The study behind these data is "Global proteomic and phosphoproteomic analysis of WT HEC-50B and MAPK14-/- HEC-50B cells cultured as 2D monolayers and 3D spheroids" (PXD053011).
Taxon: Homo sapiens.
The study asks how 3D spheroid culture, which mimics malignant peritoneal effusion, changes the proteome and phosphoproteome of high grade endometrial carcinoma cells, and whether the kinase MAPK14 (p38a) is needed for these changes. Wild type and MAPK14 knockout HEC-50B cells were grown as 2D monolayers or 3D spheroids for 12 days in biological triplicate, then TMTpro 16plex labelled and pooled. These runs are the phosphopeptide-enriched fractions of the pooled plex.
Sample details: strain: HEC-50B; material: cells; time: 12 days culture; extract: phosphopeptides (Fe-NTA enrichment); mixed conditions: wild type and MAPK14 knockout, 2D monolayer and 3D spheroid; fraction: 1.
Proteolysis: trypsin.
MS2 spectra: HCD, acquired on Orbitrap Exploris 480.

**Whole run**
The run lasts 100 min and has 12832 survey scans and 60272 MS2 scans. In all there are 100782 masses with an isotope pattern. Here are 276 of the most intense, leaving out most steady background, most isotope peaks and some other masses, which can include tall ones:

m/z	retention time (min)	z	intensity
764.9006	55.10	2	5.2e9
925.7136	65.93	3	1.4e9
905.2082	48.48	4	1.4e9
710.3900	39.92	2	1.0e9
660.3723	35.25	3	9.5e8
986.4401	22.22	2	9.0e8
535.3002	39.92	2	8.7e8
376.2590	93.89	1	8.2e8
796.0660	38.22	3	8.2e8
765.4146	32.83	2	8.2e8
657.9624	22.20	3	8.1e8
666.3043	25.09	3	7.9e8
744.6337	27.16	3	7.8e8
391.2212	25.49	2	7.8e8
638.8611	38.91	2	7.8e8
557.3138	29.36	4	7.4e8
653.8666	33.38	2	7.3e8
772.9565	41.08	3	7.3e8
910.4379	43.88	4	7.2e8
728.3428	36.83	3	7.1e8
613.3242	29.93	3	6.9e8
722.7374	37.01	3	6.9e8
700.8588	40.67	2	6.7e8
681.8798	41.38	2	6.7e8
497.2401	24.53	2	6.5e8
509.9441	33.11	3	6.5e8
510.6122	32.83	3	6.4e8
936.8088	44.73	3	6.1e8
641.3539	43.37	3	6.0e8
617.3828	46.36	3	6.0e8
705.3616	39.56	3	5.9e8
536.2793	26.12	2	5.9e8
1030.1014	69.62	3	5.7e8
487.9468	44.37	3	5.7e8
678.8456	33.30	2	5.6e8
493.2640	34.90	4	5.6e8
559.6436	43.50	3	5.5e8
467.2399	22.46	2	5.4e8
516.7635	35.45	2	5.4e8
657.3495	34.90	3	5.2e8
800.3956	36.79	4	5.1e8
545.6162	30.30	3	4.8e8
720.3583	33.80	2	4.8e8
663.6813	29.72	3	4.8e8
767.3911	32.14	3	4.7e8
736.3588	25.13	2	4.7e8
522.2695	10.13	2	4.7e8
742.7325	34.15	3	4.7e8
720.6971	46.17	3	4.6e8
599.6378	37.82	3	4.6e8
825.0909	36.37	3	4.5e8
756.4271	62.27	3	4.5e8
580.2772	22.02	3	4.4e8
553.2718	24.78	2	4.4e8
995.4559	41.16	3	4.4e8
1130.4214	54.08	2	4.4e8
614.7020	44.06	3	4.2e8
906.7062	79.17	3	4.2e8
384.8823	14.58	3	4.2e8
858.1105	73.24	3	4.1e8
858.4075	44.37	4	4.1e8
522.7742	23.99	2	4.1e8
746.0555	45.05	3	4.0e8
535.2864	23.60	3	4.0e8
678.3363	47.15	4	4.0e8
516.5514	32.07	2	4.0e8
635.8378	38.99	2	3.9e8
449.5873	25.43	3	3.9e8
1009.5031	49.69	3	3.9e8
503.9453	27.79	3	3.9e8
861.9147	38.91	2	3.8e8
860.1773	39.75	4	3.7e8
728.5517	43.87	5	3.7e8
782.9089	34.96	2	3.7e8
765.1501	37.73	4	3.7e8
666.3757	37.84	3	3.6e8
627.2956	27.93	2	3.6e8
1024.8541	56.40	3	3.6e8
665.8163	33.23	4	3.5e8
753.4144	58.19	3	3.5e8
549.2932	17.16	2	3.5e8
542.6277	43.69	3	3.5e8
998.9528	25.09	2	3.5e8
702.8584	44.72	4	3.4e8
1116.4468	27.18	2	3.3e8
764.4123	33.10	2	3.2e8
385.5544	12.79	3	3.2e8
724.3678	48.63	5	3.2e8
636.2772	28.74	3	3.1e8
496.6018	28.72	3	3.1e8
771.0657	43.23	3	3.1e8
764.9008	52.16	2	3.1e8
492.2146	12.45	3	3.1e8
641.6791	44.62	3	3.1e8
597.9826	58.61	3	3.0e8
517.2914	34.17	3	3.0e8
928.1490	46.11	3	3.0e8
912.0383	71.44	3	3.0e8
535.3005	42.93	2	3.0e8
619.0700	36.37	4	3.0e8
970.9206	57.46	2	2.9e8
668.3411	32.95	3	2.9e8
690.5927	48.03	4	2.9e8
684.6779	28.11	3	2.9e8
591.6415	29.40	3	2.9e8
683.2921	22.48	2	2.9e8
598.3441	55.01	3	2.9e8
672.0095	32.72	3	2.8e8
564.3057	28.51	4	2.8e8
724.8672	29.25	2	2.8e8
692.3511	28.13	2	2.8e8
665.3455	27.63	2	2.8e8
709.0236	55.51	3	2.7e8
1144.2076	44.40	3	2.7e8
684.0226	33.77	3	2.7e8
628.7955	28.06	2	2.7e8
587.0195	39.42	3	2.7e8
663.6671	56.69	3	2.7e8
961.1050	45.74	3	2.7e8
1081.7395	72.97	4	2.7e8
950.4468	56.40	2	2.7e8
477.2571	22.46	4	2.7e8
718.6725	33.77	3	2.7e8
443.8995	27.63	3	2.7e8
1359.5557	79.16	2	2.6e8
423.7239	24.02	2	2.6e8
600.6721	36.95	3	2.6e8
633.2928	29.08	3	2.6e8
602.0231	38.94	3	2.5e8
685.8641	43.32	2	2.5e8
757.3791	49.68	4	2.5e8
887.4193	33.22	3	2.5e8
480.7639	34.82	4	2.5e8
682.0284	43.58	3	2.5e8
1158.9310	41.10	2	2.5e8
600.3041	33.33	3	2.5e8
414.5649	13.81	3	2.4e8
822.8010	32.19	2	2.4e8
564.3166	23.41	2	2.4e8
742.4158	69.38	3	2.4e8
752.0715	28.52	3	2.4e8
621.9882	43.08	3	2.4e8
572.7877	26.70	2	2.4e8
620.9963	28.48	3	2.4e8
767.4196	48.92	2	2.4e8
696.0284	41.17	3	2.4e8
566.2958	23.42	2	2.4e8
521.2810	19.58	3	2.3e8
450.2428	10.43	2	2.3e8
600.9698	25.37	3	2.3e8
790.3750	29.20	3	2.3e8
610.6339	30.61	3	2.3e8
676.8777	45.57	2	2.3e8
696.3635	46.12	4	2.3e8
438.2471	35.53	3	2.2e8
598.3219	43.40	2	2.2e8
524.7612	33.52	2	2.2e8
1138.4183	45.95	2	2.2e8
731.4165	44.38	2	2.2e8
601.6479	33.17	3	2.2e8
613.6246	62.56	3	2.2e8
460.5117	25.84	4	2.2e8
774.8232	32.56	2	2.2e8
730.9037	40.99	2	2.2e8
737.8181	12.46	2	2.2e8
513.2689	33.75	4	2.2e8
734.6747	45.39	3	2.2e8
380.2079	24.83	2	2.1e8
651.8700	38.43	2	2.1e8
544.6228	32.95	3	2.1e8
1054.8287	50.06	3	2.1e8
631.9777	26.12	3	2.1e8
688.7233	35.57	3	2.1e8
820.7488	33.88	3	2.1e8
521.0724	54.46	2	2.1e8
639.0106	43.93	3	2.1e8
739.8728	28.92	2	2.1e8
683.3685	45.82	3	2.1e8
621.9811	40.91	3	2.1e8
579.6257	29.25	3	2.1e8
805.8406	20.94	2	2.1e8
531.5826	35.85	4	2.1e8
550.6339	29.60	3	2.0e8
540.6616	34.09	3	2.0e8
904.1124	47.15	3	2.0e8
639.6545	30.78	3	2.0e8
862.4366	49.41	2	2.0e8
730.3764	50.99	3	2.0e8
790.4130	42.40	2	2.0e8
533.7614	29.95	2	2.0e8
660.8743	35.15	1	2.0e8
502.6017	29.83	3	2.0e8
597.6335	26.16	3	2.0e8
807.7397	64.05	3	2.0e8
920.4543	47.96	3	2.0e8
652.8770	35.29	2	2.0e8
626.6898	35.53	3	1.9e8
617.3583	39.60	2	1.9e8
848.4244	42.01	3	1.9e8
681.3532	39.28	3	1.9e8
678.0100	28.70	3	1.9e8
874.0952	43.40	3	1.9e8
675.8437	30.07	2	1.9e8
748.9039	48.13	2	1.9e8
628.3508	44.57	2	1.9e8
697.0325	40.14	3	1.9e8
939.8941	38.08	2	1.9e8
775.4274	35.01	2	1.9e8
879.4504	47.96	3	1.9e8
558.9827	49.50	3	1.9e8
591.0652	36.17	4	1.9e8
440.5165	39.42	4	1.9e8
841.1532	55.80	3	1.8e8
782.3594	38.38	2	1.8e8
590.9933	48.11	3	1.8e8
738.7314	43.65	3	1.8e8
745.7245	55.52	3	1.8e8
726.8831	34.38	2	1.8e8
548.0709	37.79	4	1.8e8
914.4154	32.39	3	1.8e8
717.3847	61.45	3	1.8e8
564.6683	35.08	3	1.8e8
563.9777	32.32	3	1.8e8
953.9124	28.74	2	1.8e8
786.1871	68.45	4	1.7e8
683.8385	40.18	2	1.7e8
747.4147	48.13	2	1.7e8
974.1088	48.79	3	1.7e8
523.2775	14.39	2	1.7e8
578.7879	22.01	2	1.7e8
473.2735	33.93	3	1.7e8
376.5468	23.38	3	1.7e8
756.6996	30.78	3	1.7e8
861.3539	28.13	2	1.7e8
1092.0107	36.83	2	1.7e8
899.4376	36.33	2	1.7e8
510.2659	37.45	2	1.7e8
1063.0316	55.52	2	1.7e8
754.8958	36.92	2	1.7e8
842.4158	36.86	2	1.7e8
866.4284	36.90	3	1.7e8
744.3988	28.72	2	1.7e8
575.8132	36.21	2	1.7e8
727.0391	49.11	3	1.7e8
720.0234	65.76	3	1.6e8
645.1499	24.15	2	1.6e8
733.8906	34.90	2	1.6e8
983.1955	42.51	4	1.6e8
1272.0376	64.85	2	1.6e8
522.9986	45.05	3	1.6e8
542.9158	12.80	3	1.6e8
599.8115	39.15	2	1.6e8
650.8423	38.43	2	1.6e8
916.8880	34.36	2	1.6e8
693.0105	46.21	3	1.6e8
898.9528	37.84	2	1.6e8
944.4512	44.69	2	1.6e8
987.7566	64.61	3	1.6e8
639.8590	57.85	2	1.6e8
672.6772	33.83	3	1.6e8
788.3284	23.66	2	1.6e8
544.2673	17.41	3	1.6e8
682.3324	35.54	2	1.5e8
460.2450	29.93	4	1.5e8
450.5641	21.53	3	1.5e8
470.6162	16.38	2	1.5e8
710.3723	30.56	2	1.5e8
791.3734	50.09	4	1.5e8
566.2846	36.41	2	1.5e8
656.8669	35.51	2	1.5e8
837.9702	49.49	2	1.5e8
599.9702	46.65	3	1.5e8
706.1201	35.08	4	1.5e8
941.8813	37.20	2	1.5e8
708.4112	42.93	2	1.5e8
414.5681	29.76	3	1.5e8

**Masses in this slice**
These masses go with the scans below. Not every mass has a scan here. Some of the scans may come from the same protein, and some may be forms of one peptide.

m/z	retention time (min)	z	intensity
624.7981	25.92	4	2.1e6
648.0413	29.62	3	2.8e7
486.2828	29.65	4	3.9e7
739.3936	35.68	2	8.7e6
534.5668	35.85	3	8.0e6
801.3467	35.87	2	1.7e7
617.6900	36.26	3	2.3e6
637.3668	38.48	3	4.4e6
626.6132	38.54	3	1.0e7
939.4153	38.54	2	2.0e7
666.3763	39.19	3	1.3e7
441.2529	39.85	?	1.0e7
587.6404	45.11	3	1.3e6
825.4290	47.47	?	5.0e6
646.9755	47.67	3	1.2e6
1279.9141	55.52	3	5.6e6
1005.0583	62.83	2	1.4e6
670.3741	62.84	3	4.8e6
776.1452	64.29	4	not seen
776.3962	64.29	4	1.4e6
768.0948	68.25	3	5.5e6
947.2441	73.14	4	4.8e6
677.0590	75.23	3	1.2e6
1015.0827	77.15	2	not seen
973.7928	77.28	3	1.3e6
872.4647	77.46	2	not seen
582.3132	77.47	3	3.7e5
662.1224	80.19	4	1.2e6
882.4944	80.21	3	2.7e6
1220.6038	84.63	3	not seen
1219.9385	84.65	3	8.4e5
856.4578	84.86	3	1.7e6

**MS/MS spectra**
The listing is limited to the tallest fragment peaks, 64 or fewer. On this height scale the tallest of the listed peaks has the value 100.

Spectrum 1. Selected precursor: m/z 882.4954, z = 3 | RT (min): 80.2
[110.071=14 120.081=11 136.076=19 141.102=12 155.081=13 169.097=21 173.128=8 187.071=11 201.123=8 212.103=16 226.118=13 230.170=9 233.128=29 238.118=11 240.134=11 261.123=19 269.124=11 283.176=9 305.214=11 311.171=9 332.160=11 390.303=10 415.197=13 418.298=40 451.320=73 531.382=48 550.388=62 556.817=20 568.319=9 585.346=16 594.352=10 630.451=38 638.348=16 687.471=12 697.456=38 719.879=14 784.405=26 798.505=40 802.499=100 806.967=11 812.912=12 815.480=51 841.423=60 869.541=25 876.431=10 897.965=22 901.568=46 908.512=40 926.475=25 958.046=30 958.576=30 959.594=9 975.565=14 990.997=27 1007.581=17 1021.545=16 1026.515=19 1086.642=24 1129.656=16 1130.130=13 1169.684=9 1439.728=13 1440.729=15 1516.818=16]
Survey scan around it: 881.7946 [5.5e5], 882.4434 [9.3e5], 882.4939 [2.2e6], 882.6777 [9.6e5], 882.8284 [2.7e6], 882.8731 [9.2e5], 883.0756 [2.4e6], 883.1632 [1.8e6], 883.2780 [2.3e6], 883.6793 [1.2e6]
Annotated peaks: 120.081 imm. F; 136.076 imm. Y; 173.128 internal-TV-28; 201.123 internal-TV; 233.128 internal-PY-28; 261.123 internal-PY; 305.214 tag ion; 332.160 internal-PYA; 390.303 a1; 418.298 b1; 451.320 y1; 531.382 b2; 550.388 y2; 556.817 y7-17^2+; 630.451 b3; 687.471 b4; 697.456 y3; 798.505 y4; 802.499 b5; 869.541 y5; 901.568 b6; 1086.642 b8; 1129.656 y7; 1169.684 b9-18; 1516.818 b12
Candidate: [TMTpro]-ILVGDVGQTVDDPYATFVK[TMTpro] (0.99)
From: Cofilin-1 (CFL1, P23528)

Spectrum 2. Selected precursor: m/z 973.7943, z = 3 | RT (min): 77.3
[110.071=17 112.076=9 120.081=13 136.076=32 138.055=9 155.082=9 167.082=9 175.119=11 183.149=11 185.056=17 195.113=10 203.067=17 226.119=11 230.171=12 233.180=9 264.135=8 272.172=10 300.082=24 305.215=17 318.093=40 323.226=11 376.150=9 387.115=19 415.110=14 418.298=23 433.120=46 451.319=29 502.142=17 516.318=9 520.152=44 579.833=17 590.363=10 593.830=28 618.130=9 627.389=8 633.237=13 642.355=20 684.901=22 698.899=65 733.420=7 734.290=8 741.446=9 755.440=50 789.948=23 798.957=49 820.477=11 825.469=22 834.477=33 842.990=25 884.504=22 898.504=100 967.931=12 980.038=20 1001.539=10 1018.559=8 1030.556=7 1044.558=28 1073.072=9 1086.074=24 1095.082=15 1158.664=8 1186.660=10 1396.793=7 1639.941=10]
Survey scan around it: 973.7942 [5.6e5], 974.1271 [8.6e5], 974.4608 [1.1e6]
Annotated peaks: 136.076 imm. Y; 185.056 internal-SD-18; 203.067 internal-SD; 305.215 tag ion; 318.093 y3-98; 418.298 b1; 433.120 y4-98; 520.152 y5-98; 593.830 b7^2+; 618.130 y5; 633.237 y6-98; 642.355 b8^2+; 698.899 b9^2+; 733.420 b3; 734.290 y7-98; 755.440 b10^2+; 789.948 b11-18^2+; 798.957 b11^2+; 825.469 b12-18^2+; 834.477 b12^2+; 898.504 b13^2+; 980.038 b14^2+; 1001.539 b5-17; 1018.559 b5; 1044.558 b15^2+; 1086.074 b16-18^2+; 1095.082 b16^2+; 1158.664 a7; 1186.660 b7; 1396.793 b9
Candidate: [TMTpro]-IWEREPAPLLSAQYETLSDS[Phospho]DD (0.95)
From: Nuclear receptor corepressor 1 (NCOR1, O75376)

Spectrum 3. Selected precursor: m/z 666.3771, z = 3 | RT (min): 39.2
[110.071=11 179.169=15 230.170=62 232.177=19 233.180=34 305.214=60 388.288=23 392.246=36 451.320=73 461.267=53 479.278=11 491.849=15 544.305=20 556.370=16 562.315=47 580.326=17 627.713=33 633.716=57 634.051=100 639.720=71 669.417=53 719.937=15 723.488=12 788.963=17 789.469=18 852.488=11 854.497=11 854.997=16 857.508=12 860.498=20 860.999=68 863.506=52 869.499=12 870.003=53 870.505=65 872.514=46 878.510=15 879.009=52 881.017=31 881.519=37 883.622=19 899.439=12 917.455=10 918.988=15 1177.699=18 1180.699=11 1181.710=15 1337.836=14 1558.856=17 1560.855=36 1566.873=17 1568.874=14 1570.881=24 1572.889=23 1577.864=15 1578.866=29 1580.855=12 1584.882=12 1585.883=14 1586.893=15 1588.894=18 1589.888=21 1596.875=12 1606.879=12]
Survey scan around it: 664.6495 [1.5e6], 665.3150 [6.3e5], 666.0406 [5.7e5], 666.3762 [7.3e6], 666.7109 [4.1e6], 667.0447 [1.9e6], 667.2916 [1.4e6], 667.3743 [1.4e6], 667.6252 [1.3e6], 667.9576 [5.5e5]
Annotated peaks: 305.214 tag ion; 392.246 b1; 451.320 y1; 461.267 b2-18; 479.278 b2; 491.849 y3^2+; 556.370 y4^2+; 562.315 b3-98; 633.716 precursor-98^3+; 634.051 precursor-98^3+ isotope; 669.417 y6^2+; 883.622 y2; 917.455 b6-98; 1337.836 y6
Candidate: [TMTpro]-SST[Phospho]PEEVK[TMTpro]K[TMTpro] (0.95) / [TMTpro]-SS[Phospho]TPEEVK[TMTpro]K[TMTpro] (0.05)
Same sequence; the site is what is uncertain.
From: Cofilin-1 (CFL1, P23528)

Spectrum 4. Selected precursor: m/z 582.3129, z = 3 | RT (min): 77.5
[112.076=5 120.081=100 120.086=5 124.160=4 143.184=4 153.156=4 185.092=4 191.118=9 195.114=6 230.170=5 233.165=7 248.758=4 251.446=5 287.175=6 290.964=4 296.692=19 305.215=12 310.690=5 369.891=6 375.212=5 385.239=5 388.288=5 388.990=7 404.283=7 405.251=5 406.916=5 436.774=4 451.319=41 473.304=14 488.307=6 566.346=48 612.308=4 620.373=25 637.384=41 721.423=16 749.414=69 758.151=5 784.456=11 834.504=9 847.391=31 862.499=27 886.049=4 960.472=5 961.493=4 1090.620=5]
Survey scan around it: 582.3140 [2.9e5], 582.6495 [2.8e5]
Annotated peaks: 120.081 imm. F; 305.215 tag ion; 404.283 b1; 451.319 y1; 473.304 b2-98; 566.346 y2; 620.373 b3-98; 637.384 y3; 749.414 b4-98; 784.456 y4; 847.391 b4; 862.499 b5-98; 960.472 b5
Candidate: [TMTpro]-VS[Phospho]FELFADK[TMTpro] picked at isotope +1 (0.99)
From: Peptidyl-prolyl cis-trans isomerase A (PPIA, P62937)

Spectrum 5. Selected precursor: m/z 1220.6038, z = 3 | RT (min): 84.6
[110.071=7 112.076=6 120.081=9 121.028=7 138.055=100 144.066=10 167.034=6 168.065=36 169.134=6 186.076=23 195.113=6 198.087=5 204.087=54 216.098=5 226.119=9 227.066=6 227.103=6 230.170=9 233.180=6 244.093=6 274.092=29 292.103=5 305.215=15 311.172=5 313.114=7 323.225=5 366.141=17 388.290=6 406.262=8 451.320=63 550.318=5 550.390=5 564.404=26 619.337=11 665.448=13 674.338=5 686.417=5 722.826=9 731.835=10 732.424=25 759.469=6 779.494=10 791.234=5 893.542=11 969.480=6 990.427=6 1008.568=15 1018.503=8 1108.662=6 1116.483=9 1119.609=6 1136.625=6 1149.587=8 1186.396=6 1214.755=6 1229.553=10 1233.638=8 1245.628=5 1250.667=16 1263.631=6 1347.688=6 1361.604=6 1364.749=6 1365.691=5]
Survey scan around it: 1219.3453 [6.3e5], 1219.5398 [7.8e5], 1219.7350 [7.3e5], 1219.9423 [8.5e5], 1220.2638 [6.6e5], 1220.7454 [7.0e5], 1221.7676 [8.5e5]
Annotated peaks: 120.081 imm. F; 305.215 tag ion; 406.262 b1; 451.320 y1; 550.318 b3; 564.404 y2; 619.337 b4-98; 665.448 y3; 732.424 b5-98; 779.494 y4; 893.542 y5; 990.427 b6; 1008.568 y6; 1116.483 b8-18; 1136.625 y7; 1149.587 b9-98; 1229.553 b9-18; 1233.638 y8-17; 1250.667 y8; 1263.631 b10-98; 1361.604 b10
Candidate: [TMTpro]-TGSS[Phospho]IC[Carbamidomethyl]GSLNTLQDSLEFINQDNNTLK[TMTpro] picked at isotope +2 (0.95)
From: Folliculin-interacting protein 1 (FNIP1, Q8TF40)

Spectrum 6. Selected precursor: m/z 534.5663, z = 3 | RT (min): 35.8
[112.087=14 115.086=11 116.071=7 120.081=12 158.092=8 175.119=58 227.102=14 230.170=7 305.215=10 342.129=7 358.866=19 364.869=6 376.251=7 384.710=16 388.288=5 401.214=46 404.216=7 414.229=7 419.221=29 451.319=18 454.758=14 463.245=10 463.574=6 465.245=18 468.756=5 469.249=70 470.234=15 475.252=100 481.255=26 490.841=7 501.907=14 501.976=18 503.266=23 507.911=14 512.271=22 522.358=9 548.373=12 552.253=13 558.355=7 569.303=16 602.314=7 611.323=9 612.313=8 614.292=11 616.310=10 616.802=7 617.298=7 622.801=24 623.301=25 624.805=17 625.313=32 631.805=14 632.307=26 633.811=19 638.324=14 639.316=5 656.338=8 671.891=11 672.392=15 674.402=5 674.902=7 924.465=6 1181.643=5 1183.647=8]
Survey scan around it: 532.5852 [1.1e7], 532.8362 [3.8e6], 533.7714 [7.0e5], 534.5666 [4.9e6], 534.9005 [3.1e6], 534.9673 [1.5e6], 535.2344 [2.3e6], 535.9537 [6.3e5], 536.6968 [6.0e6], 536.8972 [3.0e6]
Annotated peaks: 112.087 imm. R-17; 120.081 imm. F; 158.092 y1-17; 175.119 y1; 305.215 tag ion; 384.710 b3^2+; 401.214 y3; 419.221 b4-98^2+; 465.245 b1; 468.756 b5-98^2+; 470.234 y4-98; 501.907 precursor-98^3+; 552.253 b6-98^2+; 569.303 y5-98; 612.313 b2
Candidate: [TMTpro]-C[Carbamidomethyl]FRS[Phospho]VS[Phospho]PER (0.99)
From: Zinc finger protein 638 (ZNF638, Q14966)

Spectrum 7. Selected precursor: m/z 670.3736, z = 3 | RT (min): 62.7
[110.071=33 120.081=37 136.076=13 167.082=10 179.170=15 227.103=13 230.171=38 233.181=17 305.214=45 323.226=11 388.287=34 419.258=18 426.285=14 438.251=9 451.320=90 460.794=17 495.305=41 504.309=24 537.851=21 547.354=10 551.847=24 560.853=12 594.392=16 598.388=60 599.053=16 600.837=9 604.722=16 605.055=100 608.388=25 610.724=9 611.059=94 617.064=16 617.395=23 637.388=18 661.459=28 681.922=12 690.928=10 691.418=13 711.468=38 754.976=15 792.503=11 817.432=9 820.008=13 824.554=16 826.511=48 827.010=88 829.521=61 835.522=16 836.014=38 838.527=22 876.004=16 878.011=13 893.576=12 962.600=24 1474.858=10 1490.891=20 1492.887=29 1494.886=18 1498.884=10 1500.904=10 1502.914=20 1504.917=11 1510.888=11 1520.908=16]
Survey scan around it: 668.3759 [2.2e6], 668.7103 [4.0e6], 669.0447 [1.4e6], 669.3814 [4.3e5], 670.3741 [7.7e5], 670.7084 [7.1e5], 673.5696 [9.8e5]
Annotated peaks: 120.081 imm. F; 305.214 tag ion; 419.258 b1; 426.285 b2^2+; 451.320 y1; 460.794 b3-98^2+; 598.388 y2; 600.837 b5-98^2+; 711.468 y3; 824.554 y4; 893.576 y5-98; 1492.887 y7-98
Candidate: [TMTpro]-NK[TMTpro]S[Phospho]S[Phospho]LLFK[TMTpro] (0.99)
From: Folliculin-interacting protein 1 (FNIP1, Q8TF40)

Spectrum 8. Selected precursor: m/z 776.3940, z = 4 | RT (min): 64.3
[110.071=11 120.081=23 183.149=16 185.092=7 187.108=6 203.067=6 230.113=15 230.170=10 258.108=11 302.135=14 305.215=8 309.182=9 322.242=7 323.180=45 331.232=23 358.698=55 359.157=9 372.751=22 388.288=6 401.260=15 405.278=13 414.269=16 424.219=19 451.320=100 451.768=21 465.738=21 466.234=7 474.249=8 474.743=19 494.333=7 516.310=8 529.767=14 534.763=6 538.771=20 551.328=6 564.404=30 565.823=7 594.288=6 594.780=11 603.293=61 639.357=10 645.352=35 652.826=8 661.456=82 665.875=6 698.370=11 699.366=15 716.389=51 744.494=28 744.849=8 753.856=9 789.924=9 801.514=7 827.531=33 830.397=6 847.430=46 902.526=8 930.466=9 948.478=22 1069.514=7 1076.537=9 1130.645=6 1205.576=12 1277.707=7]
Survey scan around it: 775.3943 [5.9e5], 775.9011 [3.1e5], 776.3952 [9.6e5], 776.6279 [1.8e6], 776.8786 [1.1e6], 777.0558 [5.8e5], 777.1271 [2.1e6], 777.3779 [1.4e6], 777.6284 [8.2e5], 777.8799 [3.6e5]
Annotated peaks: no assignments
Candidate: none found

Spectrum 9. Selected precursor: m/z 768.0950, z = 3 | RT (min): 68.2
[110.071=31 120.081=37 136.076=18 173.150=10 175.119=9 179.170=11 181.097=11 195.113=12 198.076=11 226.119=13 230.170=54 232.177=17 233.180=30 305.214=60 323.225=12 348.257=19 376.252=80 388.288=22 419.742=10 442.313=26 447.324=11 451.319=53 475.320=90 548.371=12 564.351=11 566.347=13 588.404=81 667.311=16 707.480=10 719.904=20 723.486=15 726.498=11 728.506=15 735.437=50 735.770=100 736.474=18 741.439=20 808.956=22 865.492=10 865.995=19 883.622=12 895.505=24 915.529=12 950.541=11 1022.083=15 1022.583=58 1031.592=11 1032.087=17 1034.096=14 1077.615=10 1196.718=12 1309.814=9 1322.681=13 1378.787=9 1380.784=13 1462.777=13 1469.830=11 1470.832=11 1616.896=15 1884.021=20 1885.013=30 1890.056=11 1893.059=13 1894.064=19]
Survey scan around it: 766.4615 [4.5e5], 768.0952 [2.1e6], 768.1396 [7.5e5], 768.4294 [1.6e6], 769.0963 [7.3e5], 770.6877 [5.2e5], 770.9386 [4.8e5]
Annotated peaks: 120.081 imm. F; 305.214 tag ion; 348.257 a1; 376.252 b1; 442.313 y2^2+; 447.324 a2; 451.319 y1; 475.320 b2; 564.351 y4^2+; 588.404 b3; 735.437 precursor-98^3+; 735.770 precursor-98^3+ isotope; 808.956 y8-98^2+; 865.492 y9-98^2+; 865.995 y9-98^2+ isotope; 883.622 y2; 895.505 b5; 1077.615 b7-98; 1196.718 y5-98; 1469.830 y7-98; 1470.832 y7-98 isotope; 1616.896 y8-98
Candidate: [TMTpro]-AVLFC[Carbamidomethyl]LS[Phospho]EDK[TMTpro]K[TMTpro] (0.99)
From: Cofilin-1 (CFL1, P23528)

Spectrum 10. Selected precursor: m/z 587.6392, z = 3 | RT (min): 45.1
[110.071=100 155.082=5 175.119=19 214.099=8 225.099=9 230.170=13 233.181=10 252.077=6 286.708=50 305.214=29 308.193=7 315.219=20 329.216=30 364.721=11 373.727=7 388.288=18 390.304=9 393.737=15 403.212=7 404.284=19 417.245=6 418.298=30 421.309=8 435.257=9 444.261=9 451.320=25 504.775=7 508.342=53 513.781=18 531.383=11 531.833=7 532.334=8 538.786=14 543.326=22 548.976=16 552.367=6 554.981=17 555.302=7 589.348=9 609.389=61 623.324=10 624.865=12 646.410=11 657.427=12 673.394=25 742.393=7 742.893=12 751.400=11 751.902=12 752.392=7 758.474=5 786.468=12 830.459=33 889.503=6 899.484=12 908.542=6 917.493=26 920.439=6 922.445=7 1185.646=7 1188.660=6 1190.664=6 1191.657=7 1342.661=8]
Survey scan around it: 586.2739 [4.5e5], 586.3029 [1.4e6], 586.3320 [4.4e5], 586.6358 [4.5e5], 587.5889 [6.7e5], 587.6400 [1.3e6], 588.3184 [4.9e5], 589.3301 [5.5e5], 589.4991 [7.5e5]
Annotated peaks: 110.071 imm. H; 225.099 internal-SH; 305.214 tag ion; 364.721 y4-18^2+; 373.727 y4^2+; 390.304 a1; 417.245 y5^2+; 418.298 b1; 451.320 y1; 508.342 y2; 531.383 b2; 554.981 precursor-98^3+; 609.389 y3; 623.324 y9-98^2+; 646.410 b3; 830.459 b5-98; 917.493 b6-98
Candidate: [TMTpro]-LLDS[Phospho]DSHTGK[TMTpro] (0.95)
From: Folliculin-interacting protein 1 (FNIP1, Q8TF40)

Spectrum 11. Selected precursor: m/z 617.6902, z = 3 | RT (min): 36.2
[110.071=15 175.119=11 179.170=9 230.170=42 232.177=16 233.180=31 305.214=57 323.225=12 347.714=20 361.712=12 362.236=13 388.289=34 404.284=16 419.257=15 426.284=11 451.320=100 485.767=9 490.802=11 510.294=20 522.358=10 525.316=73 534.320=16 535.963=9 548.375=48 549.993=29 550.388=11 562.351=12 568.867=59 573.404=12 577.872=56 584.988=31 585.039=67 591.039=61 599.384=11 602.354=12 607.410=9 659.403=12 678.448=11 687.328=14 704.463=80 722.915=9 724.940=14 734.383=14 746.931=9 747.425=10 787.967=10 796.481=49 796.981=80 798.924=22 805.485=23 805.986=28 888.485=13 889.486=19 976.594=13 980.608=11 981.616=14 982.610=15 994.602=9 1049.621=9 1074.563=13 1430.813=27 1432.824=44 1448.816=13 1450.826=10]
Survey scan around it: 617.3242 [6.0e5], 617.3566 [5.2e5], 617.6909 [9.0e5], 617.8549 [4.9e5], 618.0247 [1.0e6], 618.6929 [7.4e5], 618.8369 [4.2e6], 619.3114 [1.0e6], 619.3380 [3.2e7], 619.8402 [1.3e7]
Annotated peaks: 305.214 tag ion; 419.257 b1; 426.284 b2^2+; 451.320 y1; 490.802 b3^2+; 525.316 b4-98^2+; 550.388 y2; 602.354 b6-98^2+; 607.410 y3; 704.463 y4; 980.608 b3; 1049.621 b4-98
Candidate: [TMTpro]-NK[TMTpro]ES[Phospho]PGVK[TMTpro] (0.99)
From: Protocadherin-19 (PCDH19, Q8TAB3)

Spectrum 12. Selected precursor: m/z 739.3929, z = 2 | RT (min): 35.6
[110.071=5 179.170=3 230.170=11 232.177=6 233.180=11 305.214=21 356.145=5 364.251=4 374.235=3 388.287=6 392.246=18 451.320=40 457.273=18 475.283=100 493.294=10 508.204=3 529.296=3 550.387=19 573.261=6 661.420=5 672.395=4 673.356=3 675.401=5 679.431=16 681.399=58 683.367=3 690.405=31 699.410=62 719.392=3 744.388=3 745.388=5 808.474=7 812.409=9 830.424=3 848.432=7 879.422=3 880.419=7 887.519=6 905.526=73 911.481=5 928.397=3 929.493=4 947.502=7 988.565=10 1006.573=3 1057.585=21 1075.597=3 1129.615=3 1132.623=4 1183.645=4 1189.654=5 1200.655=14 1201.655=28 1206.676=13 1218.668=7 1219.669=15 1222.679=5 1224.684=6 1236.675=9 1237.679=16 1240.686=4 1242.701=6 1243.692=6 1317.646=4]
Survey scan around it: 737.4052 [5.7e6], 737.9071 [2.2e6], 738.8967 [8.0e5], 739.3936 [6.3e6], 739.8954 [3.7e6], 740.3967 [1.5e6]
Annotated peaks: 305.214 tag ion; 356.145 internal-PEE; 364.251 a1; 392.246 b1; 451.320 y1; 475.283 b2-98; 550.387 y2; 573.261 b2; 661.420 y3-18; 679.431 y3; 690.405 precursor-98^2+; 808.474 y4; 830.424 b5-98; 887.519 y5-18; 905.526 y5; 928.397 b5; 929.493 b6-98; 988.565 y6-98
Candidate: [TMTpro]-ST[Phospho]PEEVK[TMTpro] (0.95)
From: Cofilin-1 (CFL1, P23528)

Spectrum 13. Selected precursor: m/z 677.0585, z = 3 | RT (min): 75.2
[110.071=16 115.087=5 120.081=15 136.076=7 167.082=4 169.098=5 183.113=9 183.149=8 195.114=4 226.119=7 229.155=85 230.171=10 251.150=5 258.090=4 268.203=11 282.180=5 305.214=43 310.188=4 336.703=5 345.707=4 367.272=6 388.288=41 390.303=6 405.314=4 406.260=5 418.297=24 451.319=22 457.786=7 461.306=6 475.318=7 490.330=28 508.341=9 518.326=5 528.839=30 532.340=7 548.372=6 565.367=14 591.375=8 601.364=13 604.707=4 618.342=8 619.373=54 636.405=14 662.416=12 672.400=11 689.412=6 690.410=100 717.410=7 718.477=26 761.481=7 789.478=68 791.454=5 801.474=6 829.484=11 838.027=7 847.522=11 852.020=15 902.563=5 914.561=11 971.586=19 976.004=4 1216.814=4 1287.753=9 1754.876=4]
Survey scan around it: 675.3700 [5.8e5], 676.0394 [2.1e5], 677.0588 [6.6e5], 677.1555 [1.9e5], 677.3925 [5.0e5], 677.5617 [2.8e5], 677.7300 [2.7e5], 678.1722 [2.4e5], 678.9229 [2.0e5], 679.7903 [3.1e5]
Annotated peaks: 229.155 y2; 305.214 tag ion; 390.303 a1; 418.297 b1; 475.318 b2; 490.330 internal-GK[TMTpro]; 532.340 b3; 591.375 a4; 601.364 b4-18; 619.373 b4; 662.416 a5; 672.400 b5-18; 690.410 b5; 718.477 y4; 761.481 a6; 789.478 b6; 847.522 y5; 852.020 b12-98^2+; 902.563 b7; 971.586 b8-98
Candidate: [TMTpro]-LGGSAVIS[Phospho]LEGK[TMTpro]PL (0.99)
From: Cofilin-1 (CFL1, P23528)

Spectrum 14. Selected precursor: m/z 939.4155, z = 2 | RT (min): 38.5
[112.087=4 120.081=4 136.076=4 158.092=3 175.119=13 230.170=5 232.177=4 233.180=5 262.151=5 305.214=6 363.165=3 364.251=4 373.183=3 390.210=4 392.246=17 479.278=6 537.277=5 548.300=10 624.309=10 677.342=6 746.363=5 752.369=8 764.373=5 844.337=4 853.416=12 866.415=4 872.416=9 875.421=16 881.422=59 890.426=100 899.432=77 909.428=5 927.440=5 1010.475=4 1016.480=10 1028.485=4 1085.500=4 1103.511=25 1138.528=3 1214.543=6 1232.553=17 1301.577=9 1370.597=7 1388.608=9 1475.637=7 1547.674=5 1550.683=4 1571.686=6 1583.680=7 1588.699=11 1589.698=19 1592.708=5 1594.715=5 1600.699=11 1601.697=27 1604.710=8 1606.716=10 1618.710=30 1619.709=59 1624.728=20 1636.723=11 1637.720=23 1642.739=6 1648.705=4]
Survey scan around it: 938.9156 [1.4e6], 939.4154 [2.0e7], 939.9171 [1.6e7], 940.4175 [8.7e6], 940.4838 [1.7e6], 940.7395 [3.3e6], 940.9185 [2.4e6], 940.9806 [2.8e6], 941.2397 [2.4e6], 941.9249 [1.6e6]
Annotated peaks: 112.087 imm. R-17; 120.081 imm. F; 136.076 imm. Y; 158.092 y1-17; 175.119 y1; 262.151 y2; 305.214 tag ion; 363.165 internal-QSF; 364.251 a1; 373.183 y3-17; 390.210 y3; 392.246 b1; 479.278 b2; 537.277 y4; 548.300 b3-98; 624.309 y5; 677.342 b4-98; 752.369 y6; 764.373 b5-98; 844.337 b5-18; 853.416 y7; 890.426 precursor-98^2+; 927.440 b6-98; 1016.480 y8; 1028.485 b7-98; 1085.500 y9-18; 1103.511 y9; 1214.543 y10-18; 1232.553 y10; 1301.577 y11-98; 1388.608 y12-98
Candidate: [TMTpro]-SSS[Phospho]ESYTQSFQSR (0.99)
From: Phosphatidylinositol 4-kinase type 2-alpha (PI4K2A, Q9BTU6)

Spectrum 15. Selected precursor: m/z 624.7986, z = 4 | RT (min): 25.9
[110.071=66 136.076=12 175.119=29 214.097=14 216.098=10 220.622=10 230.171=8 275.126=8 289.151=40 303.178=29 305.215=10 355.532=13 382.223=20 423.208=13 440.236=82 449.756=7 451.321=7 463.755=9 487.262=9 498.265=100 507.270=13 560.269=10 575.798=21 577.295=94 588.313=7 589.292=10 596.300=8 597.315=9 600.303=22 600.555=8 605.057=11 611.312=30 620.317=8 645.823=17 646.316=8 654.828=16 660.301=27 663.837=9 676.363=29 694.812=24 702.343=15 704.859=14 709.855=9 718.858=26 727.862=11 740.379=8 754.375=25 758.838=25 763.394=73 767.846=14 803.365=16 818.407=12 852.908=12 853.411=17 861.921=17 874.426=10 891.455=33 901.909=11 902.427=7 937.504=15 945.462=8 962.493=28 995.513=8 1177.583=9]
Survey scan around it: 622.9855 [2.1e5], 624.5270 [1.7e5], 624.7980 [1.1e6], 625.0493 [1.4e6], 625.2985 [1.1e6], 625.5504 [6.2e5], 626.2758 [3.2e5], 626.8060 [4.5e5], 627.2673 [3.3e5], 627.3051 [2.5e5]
Annotated peaks: 110.071 imm. H; 136.076 imm. Y; 175.119 y1; 216.098 internal-SQ; 220.622 y3^2+; 275.126 internal-HH; 289.151 y4^2+; 303.178 y2; 305.215 tag ion; 382.223 b4^2+; 423.208 y3-17; 440.236 y3; 463.755 b5^2+; 498.265 b6-98^2+; 560.269 y4-17; 577.295 y4; 589.292 y10^2+; 600.303 precursor-98^4+; 600.555 precursor-98^4+ isotope; 611.312 b8-98^2+; 654.828 b9-98^2+; 660.301 b8^2+; 676.363 y5; 694.812 b9-18^2+; 702.343 y12^2+; 718.858 b10-98^2+; 754.375 b11-98^2+; 758.838 b10-18^2+; 763.394 y6; 767.846 b10^2+; 803.365 b11^2+; 818.407 b12-98^2+; 861.921 b13-98^2+; 874.426 y7-17; 891.455 y7; 901.909 b13-18^2+; 945.462 y8-17; 962.493 y8; 1177.583 y10
Candidate: [TMTpro]-TSNRYS[Phospho]PESQAQSVHHQR (0.98)
From: Nuclear receptor corepressor 1 (NCOR1, O75376)

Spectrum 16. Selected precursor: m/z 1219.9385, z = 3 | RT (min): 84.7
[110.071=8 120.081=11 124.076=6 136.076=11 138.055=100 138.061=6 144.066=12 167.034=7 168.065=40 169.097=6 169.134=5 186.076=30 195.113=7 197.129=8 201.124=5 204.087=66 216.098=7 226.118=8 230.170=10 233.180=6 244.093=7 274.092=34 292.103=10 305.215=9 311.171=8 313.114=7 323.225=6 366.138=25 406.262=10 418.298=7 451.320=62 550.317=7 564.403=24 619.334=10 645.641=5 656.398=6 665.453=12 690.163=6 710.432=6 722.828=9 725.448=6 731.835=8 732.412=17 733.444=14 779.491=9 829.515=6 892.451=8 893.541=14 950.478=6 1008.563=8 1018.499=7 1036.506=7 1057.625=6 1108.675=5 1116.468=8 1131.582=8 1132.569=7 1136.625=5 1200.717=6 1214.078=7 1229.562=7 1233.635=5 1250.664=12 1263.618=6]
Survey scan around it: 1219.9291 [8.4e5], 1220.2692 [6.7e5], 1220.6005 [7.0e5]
Annotated peaks: 120.081 imm. F; 305.215 tag ion; 406.262 b1; 451.320 y1; 550.317 b3; 564.403 y2; 619.334 b4-98; 665.453 y3; 779.491 y4; 892.451 b6-98; 893.541 y5; 1008.563 y6; 1036.506 b8-98; 1116.468 b8-18; 1136.625 y7; 1229.562 b9-18; 1233.635 y8-17; 1250.664 y8
Candidate: [TMTpro]-TGSS[Phospho]IC[Carbamidomethyl]GSLNTLQDSLEFINQDNNTLK[TMTpro] (0.95)
From: Folliculin-interacting protein 1 (FNIP1, Q8TF40)

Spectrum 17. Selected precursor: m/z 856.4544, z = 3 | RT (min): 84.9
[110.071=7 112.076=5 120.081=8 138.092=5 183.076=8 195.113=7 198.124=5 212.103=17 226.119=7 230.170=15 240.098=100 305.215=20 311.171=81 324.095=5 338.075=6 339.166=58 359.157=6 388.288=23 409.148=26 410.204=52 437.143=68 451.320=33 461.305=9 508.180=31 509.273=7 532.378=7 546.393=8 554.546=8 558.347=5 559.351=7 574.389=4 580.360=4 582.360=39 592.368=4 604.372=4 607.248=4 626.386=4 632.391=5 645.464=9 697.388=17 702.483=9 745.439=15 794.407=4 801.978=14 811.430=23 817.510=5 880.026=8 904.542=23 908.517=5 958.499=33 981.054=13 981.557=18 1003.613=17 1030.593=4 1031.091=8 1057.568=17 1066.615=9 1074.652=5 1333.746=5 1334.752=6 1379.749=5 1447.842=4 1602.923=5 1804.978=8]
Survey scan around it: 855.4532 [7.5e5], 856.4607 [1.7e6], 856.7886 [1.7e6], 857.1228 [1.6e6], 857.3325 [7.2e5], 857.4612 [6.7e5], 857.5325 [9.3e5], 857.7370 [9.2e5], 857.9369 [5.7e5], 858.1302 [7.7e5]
Annotated peaks: 120.081 imm. F; 183.076 b2-98; 240.098 b3-98; 305.215 tag ion; 324.095 internal-S[Phospho]GV; 338.075 b3; 339.166 b4-98; 359.157 internal-VSDG; 409.148 a4; 410.204 b5-98; 437.143 b4; 451.320 y1; 508.180 b5; 509.273 b6-98; 532.378 internal-K[TMTpro]V; 546.393 internal-IK[TMTpro]; 582.360 y2; 607.248 b6; 645.464 internal-VIK[TMTpro]; 697.388 y3; 702.483 internal-GVIK[TMTpro]; 745.439 y7^2+; 794.407 y4-17; 801.978 y8^2+; 811.430 y4; 880.026 y10^2+; 958.499 y5; 981.054 y12^2+; 981.557 y12^2+ isotope; 1030.593 y13^2+; 1031.091 y13^2+ isotope; 1057.568 y6
Candidate: [Acetyl]-AS[Phospho]GVAVSDGVIK[TMTpro]VFNDMK[TMTpro] (0.99)
From: Cofilin-1 (CFL1, P23528)

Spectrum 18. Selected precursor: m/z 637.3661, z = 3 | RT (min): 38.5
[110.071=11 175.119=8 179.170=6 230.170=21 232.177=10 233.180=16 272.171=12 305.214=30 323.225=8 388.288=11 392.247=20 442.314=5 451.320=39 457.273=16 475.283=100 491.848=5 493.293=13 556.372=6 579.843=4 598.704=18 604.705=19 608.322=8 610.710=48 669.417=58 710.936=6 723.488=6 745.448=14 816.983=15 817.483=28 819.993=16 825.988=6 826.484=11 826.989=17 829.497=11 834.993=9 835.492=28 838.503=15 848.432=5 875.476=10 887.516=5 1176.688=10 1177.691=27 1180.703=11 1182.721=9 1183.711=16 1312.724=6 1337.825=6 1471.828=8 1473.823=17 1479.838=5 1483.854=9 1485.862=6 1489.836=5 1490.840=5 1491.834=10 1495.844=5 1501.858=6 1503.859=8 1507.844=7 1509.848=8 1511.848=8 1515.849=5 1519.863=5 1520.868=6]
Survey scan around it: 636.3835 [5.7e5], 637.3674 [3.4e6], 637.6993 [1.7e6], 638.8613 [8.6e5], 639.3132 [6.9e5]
Compared with scan 3, the neutral mass is about 87.03 Da lighter. The peaks in common include that scan's b1, y1, y3^2+, y4^2+, y6 and y6^2+.
Annotated peaks: 305.214 tag ion; 392.247 b1; 442.314 y2^2+; 451.320 y1; 475.283 b2-98; 491.848 y3^2+; 556.372 y4^2+; 604.705 precursor-98^3+; 669.417 y6^2+; 710.936 y7-98^2+; 887.516 internal-PEEVK[TMTpro]; 1337.825 y6
Candidate: [TMTpro]-ST[Phospho]PEEVK[TMTpro]K[TMTpro] (0.99)
From: Cofilin-1 (CFL1, P23528)

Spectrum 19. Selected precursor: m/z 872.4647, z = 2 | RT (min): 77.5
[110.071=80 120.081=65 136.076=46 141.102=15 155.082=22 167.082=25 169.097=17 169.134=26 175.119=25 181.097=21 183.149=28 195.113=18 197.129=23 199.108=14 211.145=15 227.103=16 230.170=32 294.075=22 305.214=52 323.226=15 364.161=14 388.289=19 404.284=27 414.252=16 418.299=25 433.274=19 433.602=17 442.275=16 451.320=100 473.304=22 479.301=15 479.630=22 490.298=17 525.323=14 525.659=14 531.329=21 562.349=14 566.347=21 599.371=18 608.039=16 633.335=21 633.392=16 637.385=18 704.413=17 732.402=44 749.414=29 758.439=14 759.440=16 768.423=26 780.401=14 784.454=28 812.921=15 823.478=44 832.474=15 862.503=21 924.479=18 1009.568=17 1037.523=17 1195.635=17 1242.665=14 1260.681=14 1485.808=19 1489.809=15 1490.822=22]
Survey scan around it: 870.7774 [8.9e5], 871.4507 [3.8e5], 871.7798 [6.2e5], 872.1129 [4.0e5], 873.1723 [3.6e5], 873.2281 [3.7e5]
Annotated peaks: 120.081 imm. F; 305.214 tag ion; 404.284 b1; 451.320 y1; 473.304 b2-98; 566.347 y2; 637.385 y3; 749.414 b4-98; 784.454 y4; 823.478 precursor-98^2+; 862.503 b5-98; 1009.568 b6-98; 1195.635 b8-98; 1242.665 y8-98
Candidate: [TMTpro]-VS[Phospho]FELFADK[TMTpro] (0.99)
From: Peptidyl-prolyl cis-trans isomerase A (PPIA, P62937)

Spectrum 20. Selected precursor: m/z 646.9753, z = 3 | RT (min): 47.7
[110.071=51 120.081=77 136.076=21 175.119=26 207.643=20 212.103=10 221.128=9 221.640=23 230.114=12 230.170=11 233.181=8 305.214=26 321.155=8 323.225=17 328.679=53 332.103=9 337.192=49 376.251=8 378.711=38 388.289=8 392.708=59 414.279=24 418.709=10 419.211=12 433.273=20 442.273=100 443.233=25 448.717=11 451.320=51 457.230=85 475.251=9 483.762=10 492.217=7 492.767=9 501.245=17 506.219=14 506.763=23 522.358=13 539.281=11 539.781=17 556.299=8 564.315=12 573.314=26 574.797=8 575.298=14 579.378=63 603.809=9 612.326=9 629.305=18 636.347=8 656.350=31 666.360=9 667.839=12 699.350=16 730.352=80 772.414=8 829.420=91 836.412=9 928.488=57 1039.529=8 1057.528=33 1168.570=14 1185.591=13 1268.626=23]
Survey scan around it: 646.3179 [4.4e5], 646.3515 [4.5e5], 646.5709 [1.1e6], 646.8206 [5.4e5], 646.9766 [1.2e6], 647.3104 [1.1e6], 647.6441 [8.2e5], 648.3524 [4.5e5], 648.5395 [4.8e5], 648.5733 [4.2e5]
Annotated peaks: 110.071 imm. H; 136.076 imm. Y; 175.119 y1; 212.103 internal-TQ-18; 221.640 b1^2+; 230.114 internal-TQ; 305.214 tag ion; 321.155 y2-17; 328.679 b3-98^2+; 392.708 b4-98^2+; 414.279 a1; 442.273 b1; 457.230 b5-98^2+; 501.245 y3; 506.219 b5^2+; 506.763 b6-98^2+; 556.299 b7-98^2+; 573.314 b2; 629.305 y4; 656.350 b3-98; 730.352 y5; 829.420 y6; 928.488 y7; 1039.529 y8-18; 1057.528 y8; 1168.570 y9-17; 1185.591 y9; 1268.626 y10-98
Candidate: [TMTpro]-HMT[Phospho]QEVVTQYYR (0.99)
From: Serine/threonine-protein kinase NLK (NLK, Q9UBE8)

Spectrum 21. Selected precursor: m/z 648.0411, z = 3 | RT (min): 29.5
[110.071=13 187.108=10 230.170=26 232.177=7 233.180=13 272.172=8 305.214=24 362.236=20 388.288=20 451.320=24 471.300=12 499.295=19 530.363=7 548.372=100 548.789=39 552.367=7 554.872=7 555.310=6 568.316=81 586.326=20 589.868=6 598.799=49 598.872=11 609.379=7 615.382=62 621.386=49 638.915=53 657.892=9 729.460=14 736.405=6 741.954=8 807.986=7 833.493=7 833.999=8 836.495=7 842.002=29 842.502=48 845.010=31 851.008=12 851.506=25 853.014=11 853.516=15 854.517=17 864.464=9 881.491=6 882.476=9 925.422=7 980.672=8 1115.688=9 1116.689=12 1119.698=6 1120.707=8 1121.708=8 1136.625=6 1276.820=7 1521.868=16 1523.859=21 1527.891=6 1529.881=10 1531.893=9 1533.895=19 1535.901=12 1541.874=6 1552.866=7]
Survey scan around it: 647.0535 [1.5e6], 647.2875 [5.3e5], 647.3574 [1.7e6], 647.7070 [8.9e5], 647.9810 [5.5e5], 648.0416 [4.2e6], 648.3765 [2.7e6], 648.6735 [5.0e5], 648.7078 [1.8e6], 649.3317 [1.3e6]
Annotated peaks: 110.071 imm. H; 305.214 tag ion; 362.236 b1; 451.320 y1; 471.300 a2; 499.295 b2; 530.363 y2-18; 548.372 y2; 554.872 y4^2+; 568.316 b3-98; 615.382 precursor-98^3+; 638.915 y6^2+; 729.460 internal-PAQK[TMTpro]; 736.405 b5-98; 741.954 y8-98^2+; 864.464 b6-98; 980.672 y3; 1276.820 y6
Candidate: [TMTpro]-GHS[Phospho]PAQK[TMTpro]PK[TMTpro] (0.99)
From: Zinc finger protein 638 (ZNF638, Q14966)

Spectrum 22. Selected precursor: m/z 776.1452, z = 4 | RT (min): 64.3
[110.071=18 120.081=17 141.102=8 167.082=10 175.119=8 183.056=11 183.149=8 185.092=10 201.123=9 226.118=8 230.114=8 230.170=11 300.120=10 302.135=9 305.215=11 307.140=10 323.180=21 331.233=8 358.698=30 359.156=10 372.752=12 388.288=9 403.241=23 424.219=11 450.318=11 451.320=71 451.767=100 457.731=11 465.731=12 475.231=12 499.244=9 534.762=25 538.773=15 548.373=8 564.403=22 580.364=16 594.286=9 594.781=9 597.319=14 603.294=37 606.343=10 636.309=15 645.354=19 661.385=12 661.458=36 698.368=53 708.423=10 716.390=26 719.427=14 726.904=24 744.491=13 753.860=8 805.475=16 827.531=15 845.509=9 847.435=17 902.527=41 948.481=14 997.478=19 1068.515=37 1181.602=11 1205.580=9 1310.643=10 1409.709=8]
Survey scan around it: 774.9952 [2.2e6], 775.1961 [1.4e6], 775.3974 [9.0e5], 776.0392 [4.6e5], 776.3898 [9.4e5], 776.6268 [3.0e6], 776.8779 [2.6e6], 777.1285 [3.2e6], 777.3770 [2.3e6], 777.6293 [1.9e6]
Annotated peaks: 300.120 internal-PSD; 305.215 tag ion; 403.241 y4^2+; 451.320 y1; 451.767 y5^2+; 580.364 y2; 597.319 b2; 698.368 b3; 708.423 y3; 805.475 y4; 902.527 y5; 997.478 b6; 1068.515 b7; 1181.602 b8; 1310.643 b9; 1409.709 b10
Candidate: [TMTpro]-YETPSDAIEVIS[Phospho]PASSPAPPQEK[TMTpro] (0.45) / [TMTpro]-YETPSDAIEVISPASS[Phospho]PAPPQEK[TMTpro] (0.40) / [TMTpro]-YETPSDAIEVISPAS[Phospho]SPAPPQEK[TMTpro] (0.10)
Same sequence; the site is what is uncertain.
From: Nuclear receptor corepressor 1 (NCOR1, O75376)

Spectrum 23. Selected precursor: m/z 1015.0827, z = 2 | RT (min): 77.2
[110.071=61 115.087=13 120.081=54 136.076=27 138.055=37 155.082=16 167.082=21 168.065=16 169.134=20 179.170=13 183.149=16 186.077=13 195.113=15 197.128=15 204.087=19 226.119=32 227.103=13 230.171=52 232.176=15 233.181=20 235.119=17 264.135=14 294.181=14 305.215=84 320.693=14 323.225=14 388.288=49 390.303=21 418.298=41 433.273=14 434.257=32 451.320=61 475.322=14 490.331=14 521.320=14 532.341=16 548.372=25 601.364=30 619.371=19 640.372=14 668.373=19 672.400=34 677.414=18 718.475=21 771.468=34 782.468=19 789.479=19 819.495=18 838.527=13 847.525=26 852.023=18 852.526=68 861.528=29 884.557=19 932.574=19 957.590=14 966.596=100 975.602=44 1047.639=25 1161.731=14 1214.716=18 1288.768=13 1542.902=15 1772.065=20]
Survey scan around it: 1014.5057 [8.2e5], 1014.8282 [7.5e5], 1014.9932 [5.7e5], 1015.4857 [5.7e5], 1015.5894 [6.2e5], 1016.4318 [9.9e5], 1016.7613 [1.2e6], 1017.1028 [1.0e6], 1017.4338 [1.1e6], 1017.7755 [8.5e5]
The same neutral mass as scan 13, at another charge, but 2 min later. A modification may sit on another residue here, which would move the fragments between the two sites. The peaks in common include scan 13's b1, b2, b3, y4 and y5.
Annotated peaks: 305.215 tag ion; 390.303 a1; 418.298 b1; 475.322 b2; 532.341 b3; 601.364 b4-98; 672.400 b5-98; 718.475 y4; 771.468 b6-98; 847.525 y5; 852.023 b12-98^2+; 884.557 b7-98; 1047.639 y7
Candidate: [TMTpro]-LGGS[Phospho]AVISLEGK[TMTpro]PL (0.90) / [TMTpro]-LGGSAVIS[Phospho]LEGK[TMTpro]PL (0.05)
Same sequence; the site is what is uncertain.
From: Cofilin-1 (CFL1, P23528)

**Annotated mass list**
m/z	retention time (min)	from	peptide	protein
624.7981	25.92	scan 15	[TMTpro]-TSNRYS[Phospho]PESQAQSVHHQR	NCOR1
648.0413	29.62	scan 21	[TMTpro]-GHS[Phospho]PAQK[TMTpro]PK[TMTpro]	ZNF638
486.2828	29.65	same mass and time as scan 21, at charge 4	[TMTpro]-GHS[Phospho]PAQK[TMTpro]PK[TMTpro]	ZNF638
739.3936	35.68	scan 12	[TMTpro]-ST[Phospho]PEEVK[TMTpro]	CFL1
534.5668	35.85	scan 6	[TMTpro]-C[Carbamidomethyl]FRS[Phospho]VS[Phospho]PER	ZNF638
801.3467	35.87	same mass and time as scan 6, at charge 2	[TMTpro]-C[Carbamidomethyl]FRS[Phospho]VS[Phospho]PER	ZNF638
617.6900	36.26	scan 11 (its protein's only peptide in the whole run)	[TMTpro]-NK[TMTpro]ES[Phospho]PGVK[TMTpro]	PCDH19 (rests on one peptide)
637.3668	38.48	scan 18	[TMTpro]-ST[Phospho]PEEVK[TMTpro]K[TMTpro]	CFL1
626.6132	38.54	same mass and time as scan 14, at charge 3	[TMTpro]-SSS[Phospho]ESYTQSFQSR	PI4K2A
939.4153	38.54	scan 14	[TMTpro]-SSS[Phospho]ESYTQSFQSR	PI4K2A
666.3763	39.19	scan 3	[TMTpro]-SST[Phospho]PEEVK[TMTpro]K[TMTpro] (site uncertain)	CFL1
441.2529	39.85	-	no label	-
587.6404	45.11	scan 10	[TMTpro]-LLDS[Phospho]DSHTGK[TMTpro]	FNIP1
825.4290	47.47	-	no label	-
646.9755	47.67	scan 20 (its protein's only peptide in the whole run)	[TMTpro]-HMT[Phospho]QEVVTQYYR	NLK (rests on one peptide)
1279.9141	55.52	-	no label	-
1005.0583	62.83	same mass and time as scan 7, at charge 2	[TMTpro]-NK[TMTpro]S[Phospho]S[Phospho]LLFK[TMTpro]	FNIP1
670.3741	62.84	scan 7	[TMTpro]-NK[TMTpro]S[Phospho]S[Phospho]LLFK[TMTpro]	FNIP1
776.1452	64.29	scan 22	[TMTpro]-YETPSDAIEVIS[Phospho]PASSPAPPQEK[TMTpro] (site uncertain)	NCOR1
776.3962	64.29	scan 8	no label	-
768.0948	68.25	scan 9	[TMTpro]-AVLFC[Carbamidomethyl]LS[Phospho]EDK[TMTpro]K[TMTpro]	CFL1
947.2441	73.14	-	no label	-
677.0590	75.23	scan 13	[TMTpro]-LGGSAVIS[Phospho]LEGK[TMTpro]PL	CFL1
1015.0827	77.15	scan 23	[TMTpro]-LGGS[Phospho]AVISLEGK[TMTpro]PL (site uncertain)	CFL1
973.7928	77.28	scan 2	[TMTpro]-IWEREPAPLLSAQYETLSDS[Phospho]DD	NCOR1
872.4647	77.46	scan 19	[TMTpro]-VS[Phospho]FELFADK[TMTpro]	PPIA
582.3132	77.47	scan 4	[TMTpro]-VS[Phospho]FELFADK[TMTpro] picked at isotope +1	PPIA
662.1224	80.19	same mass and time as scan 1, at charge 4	[TMTpro]-ILVGDVGQTVDDPYATFVK[TMTpro]	CFL1
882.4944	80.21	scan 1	[TMTpro]-ILVGDVGQTVDDPYATFVK[TMTpro]	CFL1
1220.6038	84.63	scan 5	[TMTpro]-TGSS[Phospho]IC[Carbamidomethyl]GSLNTLQDSLEFINQDNNTLK[TMTpro] picked at isotope +2	FNIP1
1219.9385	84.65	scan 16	[TMTpro]-TGSS[Phospho]IC[Carbamidomethyl]GSLNTLQDSLEFINQDNNTLK[TMTpro]	FNIP1
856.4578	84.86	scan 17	[Acetyl]-AS[Phospho]GVAVSDGVIK[TMTpro]VFNDMK[TMTpro]	CFL1

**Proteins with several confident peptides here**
- Scans 1, 3, 9, 12, 13, 17, 18 and 23: 7 peptides of Cofilin-1 (CFL1, P23528). These scans cover residues 2-19, 23-31, 35-45, 55-73 and 153-166 of its 166 residues.
- Scans 2, 15 and 22: 3 peptides of Nuclear receptor corepressor 1 (NCOR1, O75376). These scans cover residues 1966-1988, 2097-2114 and 2419-2440 of its 2440 residues.
- Scans 5, 7, 10 and 16: 3 peptides of Folliculin-interacting protein 1 (FNIP1, Q8TF40). These scans cover residues 167-193, 591-598 and 711-720 of its 1166 residues.
- Scans 6 and 21: 2 peptides of Zinc finger protein 638 (ZNF638, Q14966). These scans cover residues 555-563 and 603-611 of its 1978 residues.